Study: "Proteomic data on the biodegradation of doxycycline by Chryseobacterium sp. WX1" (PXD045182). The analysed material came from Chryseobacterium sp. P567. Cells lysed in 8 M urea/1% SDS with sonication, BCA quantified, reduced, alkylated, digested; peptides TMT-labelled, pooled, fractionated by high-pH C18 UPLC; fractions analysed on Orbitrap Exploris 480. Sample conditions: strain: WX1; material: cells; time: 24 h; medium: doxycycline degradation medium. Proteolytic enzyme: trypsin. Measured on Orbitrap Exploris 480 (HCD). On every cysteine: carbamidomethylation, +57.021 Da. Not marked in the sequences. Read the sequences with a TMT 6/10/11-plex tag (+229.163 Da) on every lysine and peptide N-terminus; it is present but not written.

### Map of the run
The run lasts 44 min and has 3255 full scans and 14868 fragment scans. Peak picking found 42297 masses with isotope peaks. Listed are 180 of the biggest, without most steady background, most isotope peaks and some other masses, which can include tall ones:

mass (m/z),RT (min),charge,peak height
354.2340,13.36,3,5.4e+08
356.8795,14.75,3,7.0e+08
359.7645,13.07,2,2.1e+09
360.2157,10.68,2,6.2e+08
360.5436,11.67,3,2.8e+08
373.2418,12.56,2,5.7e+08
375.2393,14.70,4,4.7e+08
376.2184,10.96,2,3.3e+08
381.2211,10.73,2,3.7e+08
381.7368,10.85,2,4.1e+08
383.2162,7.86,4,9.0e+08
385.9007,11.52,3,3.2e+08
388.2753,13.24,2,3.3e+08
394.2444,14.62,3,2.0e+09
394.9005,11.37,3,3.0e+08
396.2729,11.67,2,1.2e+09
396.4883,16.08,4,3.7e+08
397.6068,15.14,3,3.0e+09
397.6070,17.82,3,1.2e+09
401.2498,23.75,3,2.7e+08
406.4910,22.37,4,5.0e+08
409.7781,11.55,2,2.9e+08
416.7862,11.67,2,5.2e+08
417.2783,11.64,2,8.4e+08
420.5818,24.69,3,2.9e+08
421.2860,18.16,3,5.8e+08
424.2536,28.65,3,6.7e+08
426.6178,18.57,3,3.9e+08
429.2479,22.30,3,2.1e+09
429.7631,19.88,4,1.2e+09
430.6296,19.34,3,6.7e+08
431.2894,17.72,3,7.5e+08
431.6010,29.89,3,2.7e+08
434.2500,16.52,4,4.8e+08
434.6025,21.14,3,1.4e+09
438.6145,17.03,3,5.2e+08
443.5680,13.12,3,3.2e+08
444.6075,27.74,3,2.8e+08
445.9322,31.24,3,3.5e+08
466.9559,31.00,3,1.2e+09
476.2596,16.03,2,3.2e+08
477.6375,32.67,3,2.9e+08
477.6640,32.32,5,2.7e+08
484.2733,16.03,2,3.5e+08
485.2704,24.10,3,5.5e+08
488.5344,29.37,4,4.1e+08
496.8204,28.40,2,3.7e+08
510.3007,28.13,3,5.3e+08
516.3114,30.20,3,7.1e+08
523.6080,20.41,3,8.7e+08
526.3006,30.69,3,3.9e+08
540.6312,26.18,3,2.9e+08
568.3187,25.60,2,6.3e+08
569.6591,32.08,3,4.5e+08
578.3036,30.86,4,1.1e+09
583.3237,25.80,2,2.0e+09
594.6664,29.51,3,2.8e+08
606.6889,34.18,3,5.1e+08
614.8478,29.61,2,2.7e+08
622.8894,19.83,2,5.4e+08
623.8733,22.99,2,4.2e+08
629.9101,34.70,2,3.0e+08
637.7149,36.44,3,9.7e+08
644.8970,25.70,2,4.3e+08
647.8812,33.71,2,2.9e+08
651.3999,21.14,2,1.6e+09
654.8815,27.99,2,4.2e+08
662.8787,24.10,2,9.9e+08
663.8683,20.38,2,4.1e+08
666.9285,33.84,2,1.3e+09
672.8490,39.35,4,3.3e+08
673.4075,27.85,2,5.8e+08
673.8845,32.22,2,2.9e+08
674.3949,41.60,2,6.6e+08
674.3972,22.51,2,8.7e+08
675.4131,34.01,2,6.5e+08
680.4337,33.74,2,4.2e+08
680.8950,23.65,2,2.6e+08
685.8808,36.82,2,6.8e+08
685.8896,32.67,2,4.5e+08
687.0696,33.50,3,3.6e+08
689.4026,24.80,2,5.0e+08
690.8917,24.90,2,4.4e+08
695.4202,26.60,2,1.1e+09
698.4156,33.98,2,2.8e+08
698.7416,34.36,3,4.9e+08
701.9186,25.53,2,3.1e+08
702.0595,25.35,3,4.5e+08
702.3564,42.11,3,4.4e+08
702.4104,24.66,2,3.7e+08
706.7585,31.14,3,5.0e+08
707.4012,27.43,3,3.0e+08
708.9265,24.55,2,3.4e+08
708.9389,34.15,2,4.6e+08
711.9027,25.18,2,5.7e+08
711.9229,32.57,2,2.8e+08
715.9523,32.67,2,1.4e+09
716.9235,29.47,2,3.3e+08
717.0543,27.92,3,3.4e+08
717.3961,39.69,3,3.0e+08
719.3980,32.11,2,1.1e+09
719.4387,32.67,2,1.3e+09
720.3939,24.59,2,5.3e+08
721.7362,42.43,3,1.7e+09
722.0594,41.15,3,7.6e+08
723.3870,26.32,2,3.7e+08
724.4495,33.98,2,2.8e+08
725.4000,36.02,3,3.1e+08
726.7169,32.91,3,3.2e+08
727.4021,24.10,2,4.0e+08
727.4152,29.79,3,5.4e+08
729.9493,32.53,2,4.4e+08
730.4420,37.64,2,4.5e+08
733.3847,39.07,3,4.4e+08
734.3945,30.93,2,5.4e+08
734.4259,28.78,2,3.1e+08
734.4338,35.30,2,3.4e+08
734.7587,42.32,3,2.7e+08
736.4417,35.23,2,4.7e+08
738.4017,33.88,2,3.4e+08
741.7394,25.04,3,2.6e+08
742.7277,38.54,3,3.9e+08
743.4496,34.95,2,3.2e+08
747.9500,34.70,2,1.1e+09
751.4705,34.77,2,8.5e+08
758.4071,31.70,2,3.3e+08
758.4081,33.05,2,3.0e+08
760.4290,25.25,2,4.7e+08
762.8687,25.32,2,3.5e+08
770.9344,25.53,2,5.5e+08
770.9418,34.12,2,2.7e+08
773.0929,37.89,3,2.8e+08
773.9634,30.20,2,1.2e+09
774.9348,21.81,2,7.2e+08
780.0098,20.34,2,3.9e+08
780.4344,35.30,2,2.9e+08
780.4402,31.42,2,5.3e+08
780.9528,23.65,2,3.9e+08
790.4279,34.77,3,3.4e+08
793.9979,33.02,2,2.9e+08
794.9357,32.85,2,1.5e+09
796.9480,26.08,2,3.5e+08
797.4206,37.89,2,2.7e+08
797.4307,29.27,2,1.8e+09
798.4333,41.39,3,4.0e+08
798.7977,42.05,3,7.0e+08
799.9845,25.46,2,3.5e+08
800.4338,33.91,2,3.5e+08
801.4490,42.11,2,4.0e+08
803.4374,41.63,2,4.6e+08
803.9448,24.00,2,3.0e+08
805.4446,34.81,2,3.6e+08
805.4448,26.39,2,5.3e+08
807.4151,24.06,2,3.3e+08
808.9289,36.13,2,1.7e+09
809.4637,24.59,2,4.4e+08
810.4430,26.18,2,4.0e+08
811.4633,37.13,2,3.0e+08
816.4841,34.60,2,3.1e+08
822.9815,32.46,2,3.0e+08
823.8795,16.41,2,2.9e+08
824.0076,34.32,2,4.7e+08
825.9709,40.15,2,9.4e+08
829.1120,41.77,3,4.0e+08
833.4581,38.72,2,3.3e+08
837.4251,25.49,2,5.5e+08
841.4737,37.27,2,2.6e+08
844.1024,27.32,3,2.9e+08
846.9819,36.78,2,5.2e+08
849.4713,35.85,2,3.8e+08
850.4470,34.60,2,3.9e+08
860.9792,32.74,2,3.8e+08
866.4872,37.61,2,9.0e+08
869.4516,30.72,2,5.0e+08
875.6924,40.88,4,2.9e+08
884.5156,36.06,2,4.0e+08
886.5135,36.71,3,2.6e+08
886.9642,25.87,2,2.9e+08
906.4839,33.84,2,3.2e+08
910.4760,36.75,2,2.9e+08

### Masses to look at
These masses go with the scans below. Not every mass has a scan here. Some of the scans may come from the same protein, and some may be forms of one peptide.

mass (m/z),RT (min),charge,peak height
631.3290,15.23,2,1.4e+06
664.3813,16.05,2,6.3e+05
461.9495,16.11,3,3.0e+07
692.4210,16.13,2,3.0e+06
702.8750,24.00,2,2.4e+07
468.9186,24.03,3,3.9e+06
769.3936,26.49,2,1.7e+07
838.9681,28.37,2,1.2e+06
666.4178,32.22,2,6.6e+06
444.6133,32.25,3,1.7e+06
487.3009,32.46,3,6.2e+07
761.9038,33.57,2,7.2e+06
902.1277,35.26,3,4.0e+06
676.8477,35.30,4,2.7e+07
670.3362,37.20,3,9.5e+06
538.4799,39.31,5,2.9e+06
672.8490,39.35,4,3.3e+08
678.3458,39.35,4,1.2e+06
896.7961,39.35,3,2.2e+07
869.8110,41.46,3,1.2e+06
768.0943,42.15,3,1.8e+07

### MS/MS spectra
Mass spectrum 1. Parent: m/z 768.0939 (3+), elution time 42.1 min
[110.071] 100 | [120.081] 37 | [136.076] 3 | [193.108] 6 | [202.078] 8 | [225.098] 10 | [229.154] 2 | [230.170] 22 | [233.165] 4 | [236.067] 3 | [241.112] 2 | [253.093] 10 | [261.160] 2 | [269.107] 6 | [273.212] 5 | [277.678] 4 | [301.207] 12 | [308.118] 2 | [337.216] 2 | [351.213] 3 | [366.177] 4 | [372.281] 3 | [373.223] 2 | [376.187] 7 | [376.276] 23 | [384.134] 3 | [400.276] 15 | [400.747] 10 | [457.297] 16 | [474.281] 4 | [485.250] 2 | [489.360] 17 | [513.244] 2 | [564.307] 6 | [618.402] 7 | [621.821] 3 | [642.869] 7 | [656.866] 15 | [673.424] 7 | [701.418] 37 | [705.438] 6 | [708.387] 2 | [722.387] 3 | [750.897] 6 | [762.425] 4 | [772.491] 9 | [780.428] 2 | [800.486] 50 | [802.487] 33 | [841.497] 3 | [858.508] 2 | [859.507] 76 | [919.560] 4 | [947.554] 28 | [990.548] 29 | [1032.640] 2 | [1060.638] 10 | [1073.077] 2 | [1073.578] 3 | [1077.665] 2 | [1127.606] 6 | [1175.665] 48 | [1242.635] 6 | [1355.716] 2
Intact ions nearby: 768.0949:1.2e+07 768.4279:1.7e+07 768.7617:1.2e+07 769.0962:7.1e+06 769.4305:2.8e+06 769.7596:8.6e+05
Rank 1: AVGPFVFIDHMGPSELK - secure, 99%
Ions assigned:
- 376.28: y1
- 489.36: y2
- 618.40: y3
- 705.44: y4
- 802.49: y5
- 859.51: y6
- 990.55: y7
- 1127.61: y8
- 564.31: y8(2+)
- 1242.64: y9
- 621.82: y9(2+)
- 1355.72: y10
- 301.21: b1
- 400.28: b2
- 457.30: b3
- 701.42: b5
- 800.49: b6
- 947.55: b7
- 1060.64: b8
- 1175.67: b9
- 656.87: b10(2+)
- 722.39: b11(2+)
- 750.90: b12(2+)
- 841.50: y6-H2O
- 273.21: a1
- 372.28: a2
- 673.42: a5
- 772.49: a6
- 919.56: a7
- 1032.64: a8
- 762.43: parent-NH3(3+)
- 225.10: int(DH-CO)
- 233.17: int(FI-CO)
- 241.11: int(HM-CO)
- 253.09: int(DH)
- 261.16: int(FI)
- 269.11: int(HM)
- 366.18: int(IDH)
- 376.19: int(FID)
- 384.13: int(DHM)
- 513.24: int(FIDH)
- 110.07: immonium H
- 120.08: immonium F
- 230.17: cleaved tag

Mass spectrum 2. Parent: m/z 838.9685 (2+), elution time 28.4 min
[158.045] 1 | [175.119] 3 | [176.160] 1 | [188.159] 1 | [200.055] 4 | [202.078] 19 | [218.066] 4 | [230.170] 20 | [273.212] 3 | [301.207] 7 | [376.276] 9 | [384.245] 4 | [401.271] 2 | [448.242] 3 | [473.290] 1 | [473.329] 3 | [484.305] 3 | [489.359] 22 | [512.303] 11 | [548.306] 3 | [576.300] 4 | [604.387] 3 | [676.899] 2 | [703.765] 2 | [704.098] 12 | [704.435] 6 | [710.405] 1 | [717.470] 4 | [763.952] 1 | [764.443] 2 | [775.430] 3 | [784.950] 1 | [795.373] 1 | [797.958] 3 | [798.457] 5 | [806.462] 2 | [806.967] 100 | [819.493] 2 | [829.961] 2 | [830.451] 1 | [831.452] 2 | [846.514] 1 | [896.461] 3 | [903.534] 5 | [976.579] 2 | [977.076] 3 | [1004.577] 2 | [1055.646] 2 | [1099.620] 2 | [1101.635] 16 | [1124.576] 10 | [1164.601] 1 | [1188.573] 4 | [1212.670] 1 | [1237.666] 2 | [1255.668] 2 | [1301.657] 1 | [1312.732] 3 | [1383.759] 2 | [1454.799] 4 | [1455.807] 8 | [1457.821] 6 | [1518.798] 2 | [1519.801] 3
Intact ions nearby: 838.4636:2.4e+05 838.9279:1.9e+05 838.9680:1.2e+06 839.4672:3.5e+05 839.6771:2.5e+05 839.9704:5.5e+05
Rank 1: AM(ox)QPTGELDLK - secure, 99%
Ions assigned:
- 376.28: y1
- 489.36: y2
- 604.39: y3
- 717.47: y4
- 846.51: y5
- 903.53: y6
- 1004.58: y7
- 1101.64: y8
- 301.21: b1
- 448.24: b2
- 576.30: b3
- 1188.57: b9
- 1301.66: b10
- 1212.67: y9-NH3
- 1312.73: y10-CH4SO
- 384.25: b2-CH4SO
- 512.30: b3-CH4SO
- 710.41: b5-CH4SO
- 896.46: b7-CH4SO
- 1124.58: b9-CH4SO
- 1237.67: b10-CH4SO
- 273.21: a1
- 548.31: a3
- 806.97: parent-CH4SO(2+)
- 829.96: parent-H2O(2+)
- 830.45: parent-NH3(2+)
- 230.17: cleaved tag

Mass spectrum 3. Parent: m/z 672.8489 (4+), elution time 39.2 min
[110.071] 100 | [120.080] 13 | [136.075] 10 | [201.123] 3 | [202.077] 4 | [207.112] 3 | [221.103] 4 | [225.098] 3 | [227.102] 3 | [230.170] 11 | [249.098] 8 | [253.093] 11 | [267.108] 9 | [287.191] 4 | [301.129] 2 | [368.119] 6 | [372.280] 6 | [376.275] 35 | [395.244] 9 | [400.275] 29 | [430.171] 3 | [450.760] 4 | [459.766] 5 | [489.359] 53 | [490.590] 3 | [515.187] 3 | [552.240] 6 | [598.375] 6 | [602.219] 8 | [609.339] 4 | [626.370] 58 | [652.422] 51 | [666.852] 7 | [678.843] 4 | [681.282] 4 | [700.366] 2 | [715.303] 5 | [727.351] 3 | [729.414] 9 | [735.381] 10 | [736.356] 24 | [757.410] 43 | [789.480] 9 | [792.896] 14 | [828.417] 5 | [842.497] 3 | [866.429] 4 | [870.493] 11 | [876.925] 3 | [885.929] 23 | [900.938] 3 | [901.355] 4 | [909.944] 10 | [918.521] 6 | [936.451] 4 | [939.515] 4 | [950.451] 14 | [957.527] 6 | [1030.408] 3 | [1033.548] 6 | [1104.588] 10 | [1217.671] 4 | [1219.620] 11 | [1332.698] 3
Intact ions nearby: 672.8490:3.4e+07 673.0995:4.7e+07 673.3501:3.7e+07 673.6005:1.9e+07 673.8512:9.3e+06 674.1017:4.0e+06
Rank 1: GLPEMISFDHDLADEHYLK - secure, 99%
Ions assigned:
- 376.28: y1
- 489.36: y2
- 652.42: y3
- 789.48: y4
- 395.24: y4(2+)
- 918.52: y5
- 459.77: y5(2+)
- 1033.55: y6
- 1217.67: y8
- 609.34: y8(2+)
- 1332.70: y9
- 666.85: y9(2+)
- 735.38: y10(2+)
- 490.59: y10(3+)
- 866.43: y12(2+)
- 909.94: y13(2+)
- 287.19: b1
- 400.28: b2
- 626.37: b4
- 757.41: b5
- 870.49: b6
- 957.53: b7
- 1104.59: b8
- 1219.62: b9
- 678.84: b10(2+)
- 736.36: b11(2+)
- 792.90: b12(2+)
- 828.42: b13(2+)
- 885.93: b14(2+)
- 950.45: b15(2+)
- 450.76: y5-H2O(2+)
- 900.94: y13-H2O(2+)
- 939.52: b7-H2O
- 727.35: b11-H2O(2+)
- 876.93: b14-H2O(2+)
- 372.28: a2
- 598.38: a4
- 729.41: a5
- 842.50: a6
- 201.12: int(IS)
- 225.10: int(DH-CO)
- 227.10: int(PE)
- 249.10: int(EH-H2O)
- 253.09: int(DH)
- 267.11: int(EH)
- 301.13: int(HY)
- 368.12: int(DHD)
- 430.17: int(EHY)
- 515.19: int(FDHD)
- 110.07: immonium H
- 120.08: immonium F
- 136.08: immonium Y
- 230.17: cleaved tag

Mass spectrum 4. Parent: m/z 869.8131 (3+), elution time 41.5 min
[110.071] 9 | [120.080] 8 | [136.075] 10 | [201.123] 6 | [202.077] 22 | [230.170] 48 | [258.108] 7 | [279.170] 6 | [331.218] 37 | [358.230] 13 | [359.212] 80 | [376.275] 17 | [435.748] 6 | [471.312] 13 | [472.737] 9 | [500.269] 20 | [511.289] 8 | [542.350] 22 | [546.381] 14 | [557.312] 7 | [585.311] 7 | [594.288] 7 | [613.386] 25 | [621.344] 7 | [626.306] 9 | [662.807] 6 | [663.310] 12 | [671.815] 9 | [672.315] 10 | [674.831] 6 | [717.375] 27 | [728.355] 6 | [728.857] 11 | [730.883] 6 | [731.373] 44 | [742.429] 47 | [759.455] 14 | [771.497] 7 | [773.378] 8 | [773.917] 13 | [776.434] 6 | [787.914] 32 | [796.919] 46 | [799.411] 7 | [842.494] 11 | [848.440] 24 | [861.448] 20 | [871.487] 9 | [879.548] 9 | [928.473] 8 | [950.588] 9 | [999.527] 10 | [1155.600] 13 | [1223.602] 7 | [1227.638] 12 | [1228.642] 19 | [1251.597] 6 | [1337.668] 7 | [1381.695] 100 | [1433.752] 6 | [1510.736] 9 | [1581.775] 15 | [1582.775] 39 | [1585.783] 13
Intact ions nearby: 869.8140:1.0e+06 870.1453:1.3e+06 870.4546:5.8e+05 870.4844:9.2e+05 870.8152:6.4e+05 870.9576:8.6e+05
Rank 1: YIDAHDAGNSSLAIAGYLGLK - uncertain, 55%
Ions assigned:
- 376.28: y1
- 546.38: y3
- 879.55: y6
- 950.59: y7
- 621.34: b3
- 472.74: b6(2+)
- 671.82: b11-H2O(2+)
- 728.36: b12-H2O(2+)
- 110.07: immonium H
- 136.08: immonium Y
- 230.17: cleaved tag
- 672.32: b11-H2O(2+) 13C
- 728.86: b12-H2O(2+) 13C

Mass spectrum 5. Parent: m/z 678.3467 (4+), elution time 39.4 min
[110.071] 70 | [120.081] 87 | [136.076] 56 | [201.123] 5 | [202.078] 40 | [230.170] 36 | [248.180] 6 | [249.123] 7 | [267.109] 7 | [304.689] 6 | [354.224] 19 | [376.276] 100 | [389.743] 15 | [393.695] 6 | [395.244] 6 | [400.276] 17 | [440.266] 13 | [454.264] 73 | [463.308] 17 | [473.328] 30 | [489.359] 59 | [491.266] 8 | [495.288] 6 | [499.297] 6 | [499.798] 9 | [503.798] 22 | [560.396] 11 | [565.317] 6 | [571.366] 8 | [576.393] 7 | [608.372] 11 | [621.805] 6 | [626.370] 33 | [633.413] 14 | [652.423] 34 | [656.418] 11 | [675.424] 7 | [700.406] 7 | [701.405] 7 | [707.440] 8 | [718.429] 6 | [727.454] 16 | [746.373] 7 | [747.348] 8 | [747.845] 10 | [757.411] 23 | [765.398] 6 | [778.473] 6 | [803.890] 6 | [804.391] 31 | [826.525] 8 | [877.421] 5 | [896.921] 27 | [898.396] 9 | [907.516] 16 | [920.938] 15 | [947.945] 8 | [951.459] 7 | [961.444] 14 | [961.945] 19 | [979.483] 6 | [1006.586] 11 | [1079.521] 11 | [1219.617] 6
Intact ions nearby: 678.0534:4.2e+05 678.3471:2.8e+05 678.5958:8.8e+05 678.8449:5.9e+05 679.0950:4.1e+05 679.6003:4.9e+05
Relative to scan 3, this peptide measures about 21.99 Da heavier. Shared peaks include that scan's b2, b4, b5, b9, y1, y2, y3 and y4(2+). Shifted by that mass, divided by the ion's charge: scan 3's b11(2+) to 747.35, b12(2+) to 803.89, b14(2+) to 896.92, b15(2+) to 961.44, y10(2+) to 746.37.
Rank 1: GLPEMISFDHDLADEHYLK and a sodium ion in place of a proton (+21.982 Da), position not fixed by the fragments - probable, 90%
Ions assigned:
- 376.28: y1
- 489.36: y2
- 652.42: y3
- 395.24: y4(2+)
- 746.37: y10(2+)
- 877.42: y12(2+)
- 920.94: y13(2+)
- 400.28: b2
- 626.37: b4
- 757.41: b5
- 1219.62: b9
- 747.35: b11(2+)
- 803.89: b12(2+)
- 896.92: b14(2+)
- 961.44: b15(2+)
- 201.12: int(IS)
- 267.11: int(EH)
- 110.07: immonium H
- 120.08: immonium F
- 136.08: immonium Y
- 230.17: cleaved tag
- 747.85: b11(2+) 13C
- 961.95: b15(2+) 13C

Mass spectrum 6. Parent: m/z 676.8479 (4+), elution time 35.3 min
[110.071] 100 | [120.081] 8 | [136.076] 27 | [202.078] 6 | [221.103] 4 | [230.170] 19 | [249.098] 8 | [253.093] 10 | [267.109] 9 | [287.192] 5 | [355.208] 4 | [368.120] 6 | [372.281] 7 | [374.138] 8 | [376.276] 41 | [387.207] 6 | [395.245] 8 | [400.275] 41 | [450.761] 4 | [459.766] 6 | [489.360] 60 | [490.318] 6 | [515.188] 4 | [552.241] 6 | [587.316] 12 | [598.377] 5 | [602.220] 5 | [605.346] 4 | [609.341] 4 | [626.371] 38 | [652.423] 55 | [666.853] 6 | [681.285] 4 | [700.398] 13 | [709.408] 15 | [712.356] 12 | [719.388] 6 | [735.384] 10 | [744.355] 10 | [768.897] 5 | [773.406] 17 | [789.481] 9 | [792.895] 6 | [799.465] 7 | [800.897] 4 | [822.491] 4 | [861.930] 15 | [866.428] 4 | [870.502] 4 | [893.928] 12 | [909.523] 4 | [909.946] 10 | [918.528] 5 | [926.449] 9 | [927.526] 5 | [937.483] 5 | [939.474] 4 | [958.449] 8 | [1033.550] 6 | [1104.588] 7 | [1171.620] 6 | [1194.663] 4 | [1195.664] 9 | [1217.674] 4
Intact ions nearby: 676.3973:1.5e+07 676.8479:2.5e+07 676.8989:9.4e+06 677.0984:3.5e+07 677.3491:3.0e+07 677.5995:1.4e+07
Compared with scan 3, this peptide measures about 16.00 Da heavier. Shared peaks include that scan's y5(2+), y6, y8, y8(2+), y9(2+), y10(2+), y12(2+) and y13(2+). Moved by the same mass, divided by the ion's charge: that scan's b5 to 773.41, b11(2+) to 744.36, b12(2+) to 800.90, b14(2+) to 893.93, b15(2+) to 958.45.
Rank 1: GLPEM(ox)ISFDHDLADEHYLK - secure, 99%
Ions assigned:
- 376.28: y1
- 489.36: y2
- 652.42: y3
- 789.48: y4
- 395.25: y4(2+)
- 918.53: y5
- 459.77: y5(2+)
- 1033.55: y6
- 1104.59: y7
- 1217.67: y8
- 609.34: y8(2+)
- 666.85: y9(2+)
- 735.38: y10(2+)
- 792.90: y11(2+)
- 866.43: y12(2+)
- 909.95: y13(2+)
- 287.19: b1
- 400.28: b2
- 626.37: b4
- 773.41: b5
- 744.36: b11(2+)
- 800.90: b12(2+)
- 893.93: b14(2+)
- 958.45: b15(2+)
- 450.76: y5-H2O(2+)
- 709.41: b5-CH4SO
- 822.49: b6-CH4SO
- 909.52: b7-CH4SO
- 1171.62: b9-CH4SO
- 372.28: a2
- 598.38: a4
- 249.10: int(EH-H2O)
- 253.09: int(DH)
- 267.11: int(EH)
- 368.12: int(DHD)
- 374.14: int(PEM(ox))
- 515.19: int(FDHD)
- 110.07: immonium H
- 120.08: immonium F
- 136.08: immonium Y
- 230.17: cleaved tag

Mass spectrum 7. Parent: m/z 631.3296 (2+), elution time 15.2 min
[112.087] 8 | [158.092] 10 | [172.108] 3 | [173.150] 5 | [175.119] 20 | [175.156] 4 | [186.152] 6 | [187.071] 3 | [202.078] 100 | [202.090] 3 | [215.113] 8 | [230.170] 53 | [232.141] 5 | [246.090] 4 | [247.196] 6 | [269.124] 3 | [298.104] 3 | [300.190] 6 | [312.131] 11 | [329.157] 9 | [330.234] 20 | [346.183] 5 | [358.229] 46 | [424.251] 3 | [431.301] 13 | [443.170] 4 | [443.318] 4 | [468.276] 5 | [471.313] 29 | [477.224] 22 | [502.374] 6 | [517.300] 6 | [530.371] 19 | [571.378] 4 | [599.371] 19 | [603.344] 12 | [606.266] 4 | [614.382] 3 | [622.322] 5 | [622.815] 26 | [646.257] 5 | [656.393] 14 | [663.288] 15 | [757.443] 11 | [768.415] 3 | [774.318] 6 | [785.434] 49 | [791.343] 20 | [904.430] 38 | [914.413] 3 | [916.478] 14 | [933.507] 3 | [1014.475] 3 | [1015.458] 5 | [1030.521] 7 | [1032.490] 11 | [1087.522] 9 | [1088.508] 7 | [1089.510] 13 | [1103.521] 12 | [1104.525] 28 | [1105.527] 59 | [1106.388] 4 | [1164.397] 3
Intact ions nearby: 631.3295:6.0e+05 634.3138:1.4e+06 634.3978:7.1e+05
Rank 1: QLQGEMNGR - secure, 99%
Ions assigned:
- 175.12: y1
- 232.14: y2
- 346.18: y3
- 477.22: y4
- 606.27: y5
- 663.29: y6
- 791.34: y7
- 904.43: y8
- 358.23: b1
- 471.31: b2
- 599.37: b3
- 656.39: b4
- 785.43: b5
- 916.48: b6
- 1030.52: b7
- 158.09: y1-NH3
- 215.11: y2-NH3
- 329.16: y3-NH3
- 646.26: y6-NH3
- 774.32: y7-NH3
- 768.42: b5-NH3
- 330.23: a1
- 443.32: a2
- 571.38: a3
- 757.44: a5
- 622.32: parent-H2O(2+)
- 622.82: parent-NH3(2+)
- 187.07: int(GE)
- 246.09: int(MN)
- 112.09: immonium R-NH3
- 230.17: cleaved tag

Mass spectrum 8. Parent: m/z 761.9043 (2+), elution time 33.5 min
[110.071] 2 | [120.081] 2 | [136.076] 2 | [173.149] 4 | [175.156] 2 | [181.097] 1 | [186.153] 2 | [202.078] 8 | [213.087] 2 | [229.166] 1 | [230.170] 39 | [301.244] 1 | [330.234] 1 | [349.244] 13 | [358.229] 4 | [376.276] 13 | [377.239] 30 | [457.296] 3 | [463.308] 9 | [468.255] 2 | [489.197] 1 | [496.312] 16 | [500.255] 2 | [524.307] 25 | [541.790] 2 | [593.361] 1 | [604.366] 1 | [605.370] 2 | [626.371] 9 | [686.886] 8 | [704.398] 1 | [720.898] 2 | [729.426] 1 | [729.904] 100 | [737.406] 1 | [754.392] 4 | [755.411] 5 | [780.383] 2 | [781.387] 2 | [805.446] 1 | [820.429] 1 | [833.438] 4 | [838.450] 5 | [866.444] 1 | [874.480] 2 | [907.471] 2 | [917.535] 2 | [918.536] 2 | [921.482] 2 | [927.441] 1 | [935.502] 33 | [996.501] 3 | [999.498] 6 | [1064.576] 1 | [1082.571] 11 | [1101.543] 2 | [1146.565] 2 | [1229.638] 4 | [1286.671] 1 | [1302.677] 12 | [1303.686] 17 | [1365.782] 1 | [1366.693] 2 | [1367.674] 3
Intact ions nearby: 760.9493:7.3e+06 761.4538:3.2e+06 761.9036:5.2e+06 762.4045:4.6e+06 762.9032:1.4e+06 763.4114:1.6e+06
Rank 1: FFPM(ox)EYSK - secure, 99%
Ions assigned:
- 376.28: y1
- 463.31: y2
- 626.37: y3
- 755.41: y4
- 999.50: y6
- 500.26: y6(2+)
- 1146.57: y7
- 377.24: b1
- 524.31: b2
- 737.41: y4-H2O
- 838.45: y5-CH4SO
- 935.50: y6-CH4SO
- 468.26: y6-CH4SO(2+)
- 1082.57: y7-CH4SO
- 704.40: b4-CH4SO
- 833.44: b5-CH4SO
- 996.50: b6-CH4SO
- 349.24: a1
- 496.31: a2
- 593.36: a3
- 729.90: parent-CH4SO(2+)
- 120.08: immonium F
- 136.08: immonium Y
- 230.17: cleaved tag

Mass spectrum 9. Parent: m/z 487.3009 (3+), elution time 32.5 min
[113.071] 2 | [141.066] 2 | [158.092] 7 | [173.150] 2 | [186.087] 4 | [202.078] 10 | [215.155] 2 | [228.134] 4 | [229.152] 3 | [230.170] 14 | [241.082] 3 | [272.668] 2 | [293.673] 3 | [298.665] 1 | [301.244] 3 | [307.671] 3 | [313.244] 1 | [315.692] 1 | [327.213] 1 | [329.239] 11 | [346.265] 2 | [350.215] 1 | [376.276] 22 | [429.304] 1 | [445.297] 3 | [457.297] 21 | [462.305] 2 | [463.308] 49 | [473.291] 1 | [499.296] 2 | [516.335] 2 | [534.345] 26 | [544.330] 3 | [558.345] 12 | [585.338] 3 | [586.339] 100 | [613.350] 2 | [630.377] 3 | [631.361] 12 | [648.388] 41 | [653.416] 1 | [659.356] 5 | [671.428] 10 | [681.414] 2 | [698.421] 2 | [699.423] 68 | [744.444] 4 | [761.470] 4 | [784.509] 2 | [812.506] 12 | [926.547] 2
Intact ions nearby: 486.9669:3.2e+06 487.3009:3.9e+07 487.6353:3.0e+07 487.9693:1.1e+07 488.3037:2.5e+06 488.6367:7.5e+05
Rank 1: VQELINASK - secure, 99%
Ions assigned:
- 376.28: y1
- 463.31: y2
- 534.35: y3
- 648.39: y4
- 761.47: y5
- 329.24: b1
- 457.30: b2
- 586.34: b3
- 699.42: b4
- 812.51: b5
- 926.55: b6
- 445.30: y2-H2O
- 516.34: y3-H2O
- 630.38: y4-H2O
- 631.36: y4-NH3
- 315.69: y4-H2O(2+)
- 744.44: y5-NH3
- 681.41: b4-H2O
- 301.24: a1
- 429.30: a2
- 558.35: a3
- 671.43: a4
- 784.51: a5
- 158.09: int(NA-CO)
- 186.09: int(NA)
- 228.13: int(IN)
- 230.17: cleaved tag

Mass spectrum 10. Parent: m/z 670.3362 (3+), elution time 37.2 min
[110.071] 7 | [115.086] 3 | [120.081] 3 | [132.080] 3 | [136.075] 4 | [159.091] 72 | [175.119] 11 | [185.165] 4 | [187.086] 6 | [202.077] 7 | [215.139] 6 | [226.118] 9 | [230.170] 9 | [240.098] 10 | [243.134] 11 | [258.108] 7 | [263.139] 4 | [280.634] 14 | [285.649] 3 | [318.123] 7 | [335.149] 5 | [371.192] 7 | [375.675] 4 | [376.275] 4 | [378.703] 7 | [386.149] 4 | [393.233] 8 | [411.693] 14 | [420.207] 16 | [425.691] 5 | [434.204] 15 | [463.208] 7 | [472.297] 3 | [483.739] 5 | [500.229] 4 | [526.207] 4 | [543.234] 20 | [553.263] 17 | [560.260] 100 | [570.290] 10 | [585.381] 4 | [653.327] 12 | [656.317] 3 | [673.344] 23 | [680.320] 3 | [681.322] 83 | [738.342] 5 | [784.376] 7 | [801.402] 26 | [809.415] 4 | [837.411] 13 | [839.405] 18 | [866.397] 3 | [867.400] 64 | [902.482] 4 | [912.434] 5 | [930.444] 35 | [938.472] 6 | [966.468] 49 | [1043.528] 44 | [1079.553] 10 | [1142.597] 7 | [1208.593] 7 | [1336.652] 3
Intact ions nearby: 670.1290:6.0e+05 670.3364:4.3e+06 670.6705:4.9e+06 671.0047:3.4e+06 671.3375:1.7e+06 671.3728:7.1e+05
Rank 1: YCQWVIEQLPQCR - secure, 99%
Ions assigned:
- 175.12: y1
- 335.15: y2
- 463.21: y3
- 560.26: y4
- 280.63: y4(2+)
- 673.34: y5
- 801.40: y6
- 930.44: y7
- 1043.53: y8
- 1142.60: y9
- 393.23: b1
- 553.26: b2
- 681.32: b3
- 867.40: b4
- 966.47: b5
- 1079.55: b6
- 1208.59: b7
- 1336.65: b8
- 318.12: y2-NH3
- 543.23: y4-NH3
- 656.32: y5-NH3
- 784.38: y6-NH3
- 912.43: y7-H2O
- 653.33: a3
- 839.41: a4
- 938.47: a5
- 215.14: int(IE-CO)
- 226.12: int(PQ)
- 240.10: int(EQ-H2O)
- 243.13: int(IE)
- 258.11: int(EQ)
- 371.19: int(IEQ)
- 386.15: int(PQC)
- 136.08: immonium Y
- 159.09: immonium W
- 230.17: cleaved tag

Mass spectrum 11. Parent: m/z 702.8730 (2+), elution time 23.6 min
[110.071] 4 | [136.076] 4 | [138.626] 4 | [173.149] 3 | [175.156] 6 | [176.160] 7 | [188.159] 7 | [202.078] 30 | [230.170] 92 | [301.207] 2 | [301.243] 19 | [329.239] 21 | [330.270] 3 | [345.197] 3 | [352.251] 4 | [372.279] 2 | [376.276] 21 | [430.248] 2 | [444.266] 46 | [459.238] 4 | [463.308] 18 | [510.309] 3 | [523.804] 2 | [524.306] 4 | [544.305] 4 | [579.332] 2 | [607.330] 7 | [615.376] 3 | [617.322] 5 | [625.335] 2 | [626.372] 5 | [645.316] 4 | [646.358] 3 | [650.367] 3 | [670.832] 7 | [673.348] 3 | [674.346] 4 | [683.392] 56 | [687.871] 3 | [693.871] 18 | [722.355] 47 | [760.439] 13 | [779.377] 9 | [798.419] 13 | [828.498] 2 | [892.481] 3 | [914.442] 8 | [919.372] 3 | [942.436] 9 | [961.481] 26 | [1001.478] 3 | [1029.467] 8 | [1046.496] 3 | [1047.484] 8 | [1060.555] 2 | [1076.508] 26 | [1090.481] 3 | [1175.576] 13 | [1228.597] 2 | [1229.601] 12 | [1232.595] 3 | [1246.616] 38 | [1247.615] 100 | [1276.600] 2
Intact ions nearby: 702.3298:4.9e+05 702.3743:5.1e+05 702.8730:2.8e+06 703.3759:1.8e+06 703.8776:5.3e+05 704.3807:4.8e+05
Rank 1: VDYN(deam)GYSK - secure, 99%
Ions assigned:
- 376.28: y1
- 463.31: y2
- 626.37: y3
- 683.39: y4
- 798.42: y5
- 961.48: y6
- 1076.51: y7
- 329.24: b1
- 444.27: b2
- 607.33: b3
- 722.36: b4
- 779.38: b5
- 942.44: b6
- 1029.47: b7
- 301.24: a1
- 579.33: a3
- 914.44: a6
- 1001.48: a7
- 693.87: parent-H2O(2+)
- 136.08: immonium Y
- 230.17: cleaved tag

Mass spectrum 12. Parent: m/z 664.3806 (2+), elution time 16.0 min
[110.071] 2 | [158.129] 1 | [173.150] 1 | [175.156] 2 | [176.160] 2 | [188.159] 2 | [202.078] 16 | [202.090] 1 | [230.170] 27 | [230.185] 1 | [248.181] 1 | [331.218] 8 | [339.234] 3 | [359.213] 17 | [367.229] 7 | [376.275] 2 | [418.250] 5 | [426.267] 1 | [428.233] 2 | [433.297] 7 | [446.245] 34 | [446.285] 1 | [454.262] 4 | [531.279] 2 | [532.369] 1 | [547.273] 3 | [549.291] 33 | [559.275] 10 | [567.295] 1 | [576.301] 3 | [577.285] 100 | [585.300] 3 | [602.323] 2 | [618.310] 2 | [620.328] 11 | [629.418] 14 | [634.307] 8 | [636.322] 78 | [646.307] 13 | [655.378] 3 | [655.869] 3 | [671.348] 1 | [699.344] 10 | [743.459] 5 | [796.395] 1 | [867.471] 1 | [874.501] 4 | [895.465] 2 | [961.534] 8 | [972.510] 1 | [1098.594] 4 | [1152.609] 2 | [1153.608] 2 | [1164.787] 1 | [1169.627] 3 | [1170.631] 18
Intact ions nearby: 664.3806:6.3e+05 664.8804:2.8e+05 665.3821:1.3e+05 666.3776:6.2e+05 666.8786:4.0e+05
Rank 1: HSMNPVGK - secure, 99%
Ions assigned:
- 376.28: y1
- 433.30: y2
- 532.37: y3
- 629.42: y4
- 743.46: y5
- 874.50: y6
- 961.53: y7
- 367.23: b1
- 454.26: b2
- 585.30: b3
- 699.34: b4
- 796.40: b5
- 895.47: b6
- 567.30: b3-H2O
- 339.23: a1
- 426.27: a2
- 671.35: a4
- 867.47: a6
- 655.38: parent-H2O(2+)
- 655.87: parent-NH3(2+)
- 110.07: immonium H
- 230.17: cleaved tag

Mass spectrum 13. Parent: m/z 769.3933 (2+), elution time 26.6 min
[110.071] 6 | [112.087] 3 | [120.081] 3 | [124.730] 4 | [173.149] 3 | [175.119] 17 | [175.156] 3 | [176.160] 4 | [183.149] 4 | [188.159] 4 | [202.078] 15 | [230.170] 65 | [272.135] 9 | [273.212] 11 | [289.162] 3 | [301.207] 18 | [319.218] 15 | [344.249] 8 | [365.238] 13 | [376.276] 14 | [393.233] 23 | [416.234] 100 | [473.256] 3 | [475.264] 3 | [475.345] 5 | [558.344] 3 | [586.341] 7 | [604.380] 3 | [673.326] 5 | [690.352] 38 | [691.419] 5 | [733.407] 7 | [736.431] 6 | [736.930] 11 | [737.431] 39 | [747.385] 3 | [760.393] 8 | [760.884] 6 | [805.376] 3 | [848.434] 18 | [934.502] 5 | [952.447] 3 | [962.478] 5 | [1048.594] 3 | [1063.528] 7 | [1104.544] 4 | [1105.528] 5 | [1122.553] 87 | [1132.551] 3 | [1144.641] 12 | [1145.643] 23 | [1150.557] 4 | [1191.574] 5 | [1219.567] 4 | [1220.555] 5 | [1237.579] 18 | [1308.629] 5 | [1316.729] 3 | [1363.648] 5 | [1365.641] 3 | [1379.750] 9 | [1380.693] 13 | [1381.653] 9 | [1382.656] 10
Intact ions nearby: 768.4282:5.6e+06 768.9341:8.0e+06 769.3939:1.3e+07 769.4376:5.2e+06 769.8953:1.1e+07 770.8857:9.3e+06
Rank 1: AN(deam)GLFDNTSVNR - secure, 99%
Ions assigned:
- 175.12: y1
- 289.16: y2
- 475.26: y4
- 690.35: y6
- 805.38: y7
- 952.45: y8
- 1122.55: y10
- 1237.58: y11
- 301.21: b1
- 416.23: b2
- 473.26: b3
- 586.34: b4
- 733.41: b5
- 848.43: b6
- 962.48: b7
- 1063.53: b8
- 1150.56: b9
- 272.14: y2-NH3
- 673.33: y6-NH3
- 1104.54: y10-H2O
- 1105.53: y10-NH3
- 1219.57: y11-H2O
- 1220.56: y11-NH3
- 1132.55: b9-H2O
- 273.21: a1
- 558.34: a4
- 760.39: parent-H2O(2+)
- 760.88: parent-NH3(2+)
- 112.09: immonium R-NH3
- 120.08: immonium F
- 230.17: cleaved tag

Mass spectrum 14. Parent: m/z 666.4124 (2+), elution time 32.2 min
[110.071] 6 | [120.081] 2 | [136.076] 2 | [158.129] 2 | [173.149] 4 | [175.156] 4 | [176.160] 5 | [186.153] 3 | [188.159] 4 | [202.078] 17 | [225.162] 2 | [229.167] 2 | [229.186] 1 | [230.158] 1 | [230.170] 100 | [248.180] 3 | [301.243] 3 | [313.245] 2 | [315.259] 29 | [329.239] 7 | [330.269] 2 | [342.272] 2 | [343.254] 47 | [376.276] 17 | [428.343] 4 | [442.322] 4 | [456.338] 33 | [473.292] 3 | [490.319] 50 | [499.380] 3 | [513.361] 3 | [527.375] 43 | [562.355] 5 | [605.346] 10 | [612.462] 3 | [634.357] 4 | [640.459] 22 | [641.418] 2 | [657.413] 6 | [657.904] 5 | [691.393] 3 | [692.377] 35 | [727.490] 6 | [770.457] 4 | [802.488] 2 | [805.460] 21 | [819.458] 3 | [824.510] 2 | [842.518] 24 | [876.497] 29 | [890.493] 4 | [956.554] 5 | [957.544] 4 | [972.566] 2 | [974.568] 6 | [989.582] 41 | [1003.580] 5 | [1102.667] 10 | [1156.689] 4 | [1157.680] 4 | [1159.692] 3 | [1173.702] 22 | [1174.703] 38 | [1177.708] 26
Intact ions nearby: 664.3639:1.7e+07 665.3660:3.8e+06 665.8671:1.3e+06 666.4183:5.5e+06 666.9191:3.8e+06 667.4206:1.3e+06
Rank 1: VLAQEWK - probable, 85%
Ions assigned:
- 376.28: y1
- 562.36: y2
- 691.39: y3
- 819.46: y4
- 890.49: y5
- 1003.58: y6
- 329.24: b1
- 442.32: b2
- 513.36: b3
- 641.42: b4
- 770.46: b5
- 301.24: a1
- 230.17: cleaved tag

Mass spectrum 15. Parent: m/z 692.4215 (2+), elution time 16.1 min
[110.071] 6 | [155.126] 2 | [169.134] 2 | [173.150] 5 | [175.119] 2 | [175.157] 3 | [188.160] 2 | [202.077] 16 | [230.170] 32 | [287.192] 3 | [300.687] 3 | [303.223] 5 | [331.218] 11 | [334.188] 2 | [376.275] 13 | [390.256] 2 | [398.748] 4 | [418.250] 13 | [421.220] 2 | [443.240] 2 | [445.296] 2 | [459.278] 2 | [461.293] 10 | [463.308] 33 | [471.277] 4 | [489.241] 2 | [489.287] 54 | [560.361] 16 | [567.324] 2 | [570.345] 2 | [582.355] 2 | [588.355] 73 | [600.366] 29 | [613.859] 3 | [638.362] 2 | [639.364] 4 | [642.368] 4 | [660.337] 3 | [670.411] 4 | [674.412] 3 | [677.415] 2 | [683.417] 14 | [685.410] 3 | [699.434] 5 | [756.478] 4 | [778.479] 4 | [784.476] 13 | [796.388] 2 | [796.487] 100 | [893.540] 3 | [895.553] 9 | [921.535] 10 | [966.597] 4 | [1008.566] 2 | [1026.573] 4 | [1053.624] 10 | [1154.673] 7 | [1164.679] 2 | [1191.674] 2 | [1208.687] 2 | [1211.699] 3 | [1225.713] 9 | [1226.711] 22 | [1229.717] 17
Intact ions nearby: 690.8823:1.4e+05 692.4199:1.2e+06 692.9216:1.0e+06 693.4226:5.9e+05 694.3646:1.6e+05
Rank 1: TSAVPVHSK - secure, 99%
Ions assigned:
- 376.28: y1
- 463.31: y2
- 600.37: y3
- 699.43: y4
- 796.49: y5
- 398.75: y5(2+)
- 895.55: y6
- 966.60: y7
- 1053.62: y8
- 331.22: b1
- 418.25: b2
- 489.29: b3
- 588.36: b4
- 685.41: b5
- 784.48: b6
- 921.54: b7
- 1008.57: b8
- 445.30: y2-H2O
- 582.36: y3-H2O
- 778.48: y5-H2O
- 471.28: b3-H2O
- 570.35: b4-H2O
- 303.22: a1
- 390.26: a2
- 461.29: a3
- 560.36: a4
- 756.48: a6
- 893.54: a7
- 683.42: parent-H2O(2+)
- 334.19: int(PVH)
- 421.22: int(PVHS)
- 110.07: immonium H
- 230.17: cleaved tag

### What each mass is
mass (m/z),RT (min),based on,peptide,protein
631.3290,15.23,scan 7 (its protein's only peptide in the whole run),QLQGEMNGR,DUF4407 domain-containing protein (A0AAD0YTF0) (rests on one peptide)
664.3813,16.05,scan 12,HSMNPVGK,Cyclic-phosphate processing Receiver domain-containing protein (A0A411DPP4)
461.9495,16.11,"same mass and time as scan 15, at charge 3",TSAVPVHSK,a variant or close relative of Pirin family protein (A0AAD1DWT9)
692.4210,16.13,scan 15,TSAVPVHSK,a variant or close relative of Pirin family protein (A0AAD1DWT9)
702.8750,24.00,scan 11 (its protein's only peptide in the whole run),VDYN(deam)GYSK,Uncharacterized protein (A0A5R9PV26) (rests on one peptide)
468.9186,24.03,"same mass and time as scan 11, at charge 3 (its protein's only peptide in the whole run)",VDYN(deam)GYSK,Uncharacterized protein (A0A5R9PV26) (rests on one peptide)
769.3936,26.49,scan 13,AN(deam)GLFDNTSVNR,a variant or close relative of TonB-dependent receptor (A0A411DH30)
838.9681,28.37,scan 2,AM(ox)QPTGELDLK,TonB-dependent receptor (A0A411DH30)
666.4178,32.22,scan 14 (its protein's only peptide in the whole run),VLAQEWK,sbcD (rests on one peptide)
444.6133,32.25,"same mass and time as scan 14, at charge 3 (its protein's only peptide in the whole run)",VLAQEWK,sbcD (rests on one peptide)
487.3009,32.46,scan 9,VQELINASK,Pyridoxamine 5'-phosphate oxidase (A0A411DJ08)
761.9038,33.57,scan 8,FFPM(ox)EYSK,Alcaligin biosynthesis protein (A0A411DMM4)
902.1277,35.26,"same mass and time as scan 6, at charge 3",GLPEM(ox)ISFDHDLADEHYLK,Cyclic-phosphate processing Receiver domain-containing protein (A0A411DPP4)
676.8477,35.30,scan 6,GLPEM(ox)ISFDHDLADEHYLK,Cyclic-phosphate processing Receiver domain-containing protein (A0A411DPP4)
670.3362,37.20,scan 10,YCQWVIEQLPQCR,Alcaligin biosynthesis protein (A0A411DMM4)
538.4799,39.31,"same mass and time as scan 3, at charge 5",GLPEMISFDHDLADEHYLK,Cyclic-phosphate processing Receiver domain-containing protein (A0A411DPP4)
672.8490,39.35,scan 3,GLPEMISFDHDLADEHYLK,Cyclic-phosphate processing Receiver domain-containing protein (A0A411DPP4)
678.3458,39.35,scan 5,GLPEMISFDHDLADEHYLK + a sodium ion in place of a proton (+21.982 Da) (site open),Cyclic-phosphate processing Receiver domain-containing protein (A0A411DPP4)
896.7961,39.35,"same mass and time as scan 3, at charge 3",GLPEMISFDHDLADEHYLK,Cyclic-phosphate processing Receiver domain-containing protein (A0A411DPP4)
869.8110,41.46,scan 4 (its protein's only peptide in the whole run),YIDAHDAGNSSLAIAGYLGLK (uncertain),"Beta-ketoacyl-[acyl-carrier-protein] synthase family protein (A0A411DNZ0), if the peptide is right (rests on one peptide)"
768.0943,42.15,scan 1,AVGPFVFIDHMGPSELK,Pirin family protein (A0AAD1DWT9)

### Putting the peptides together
- Scans 1 and 15: 2 peptides of Pirin family protein (EG352_20040, A0AAD1DWT9, Chryseobacterium indologenes) or of its close relatives.
- Scans 2 and 13: 2 peptides of TonB-dependent receptor (EU348_00040, A0A411DH30, Chryseobacterium indologenes) or of its close relatives.
- Scans 3, 5, 6 and 12: 2 peptides of Cyclic-phosphate processing Receiver domain-containing protein (EU348_14580, A0A411DPP4, Chryseobacterium indologenes). These scans cover residues 50-68 and 103-110 of its 123 residues.
- Scans 8 and 10: 2 peptides of Alcaligin biosynthesis protein (EU348_10540, A0A411DMM4, Chryseobacterium indologenes). These scans cover residues 104-116 and 227-234 of its 438 residues.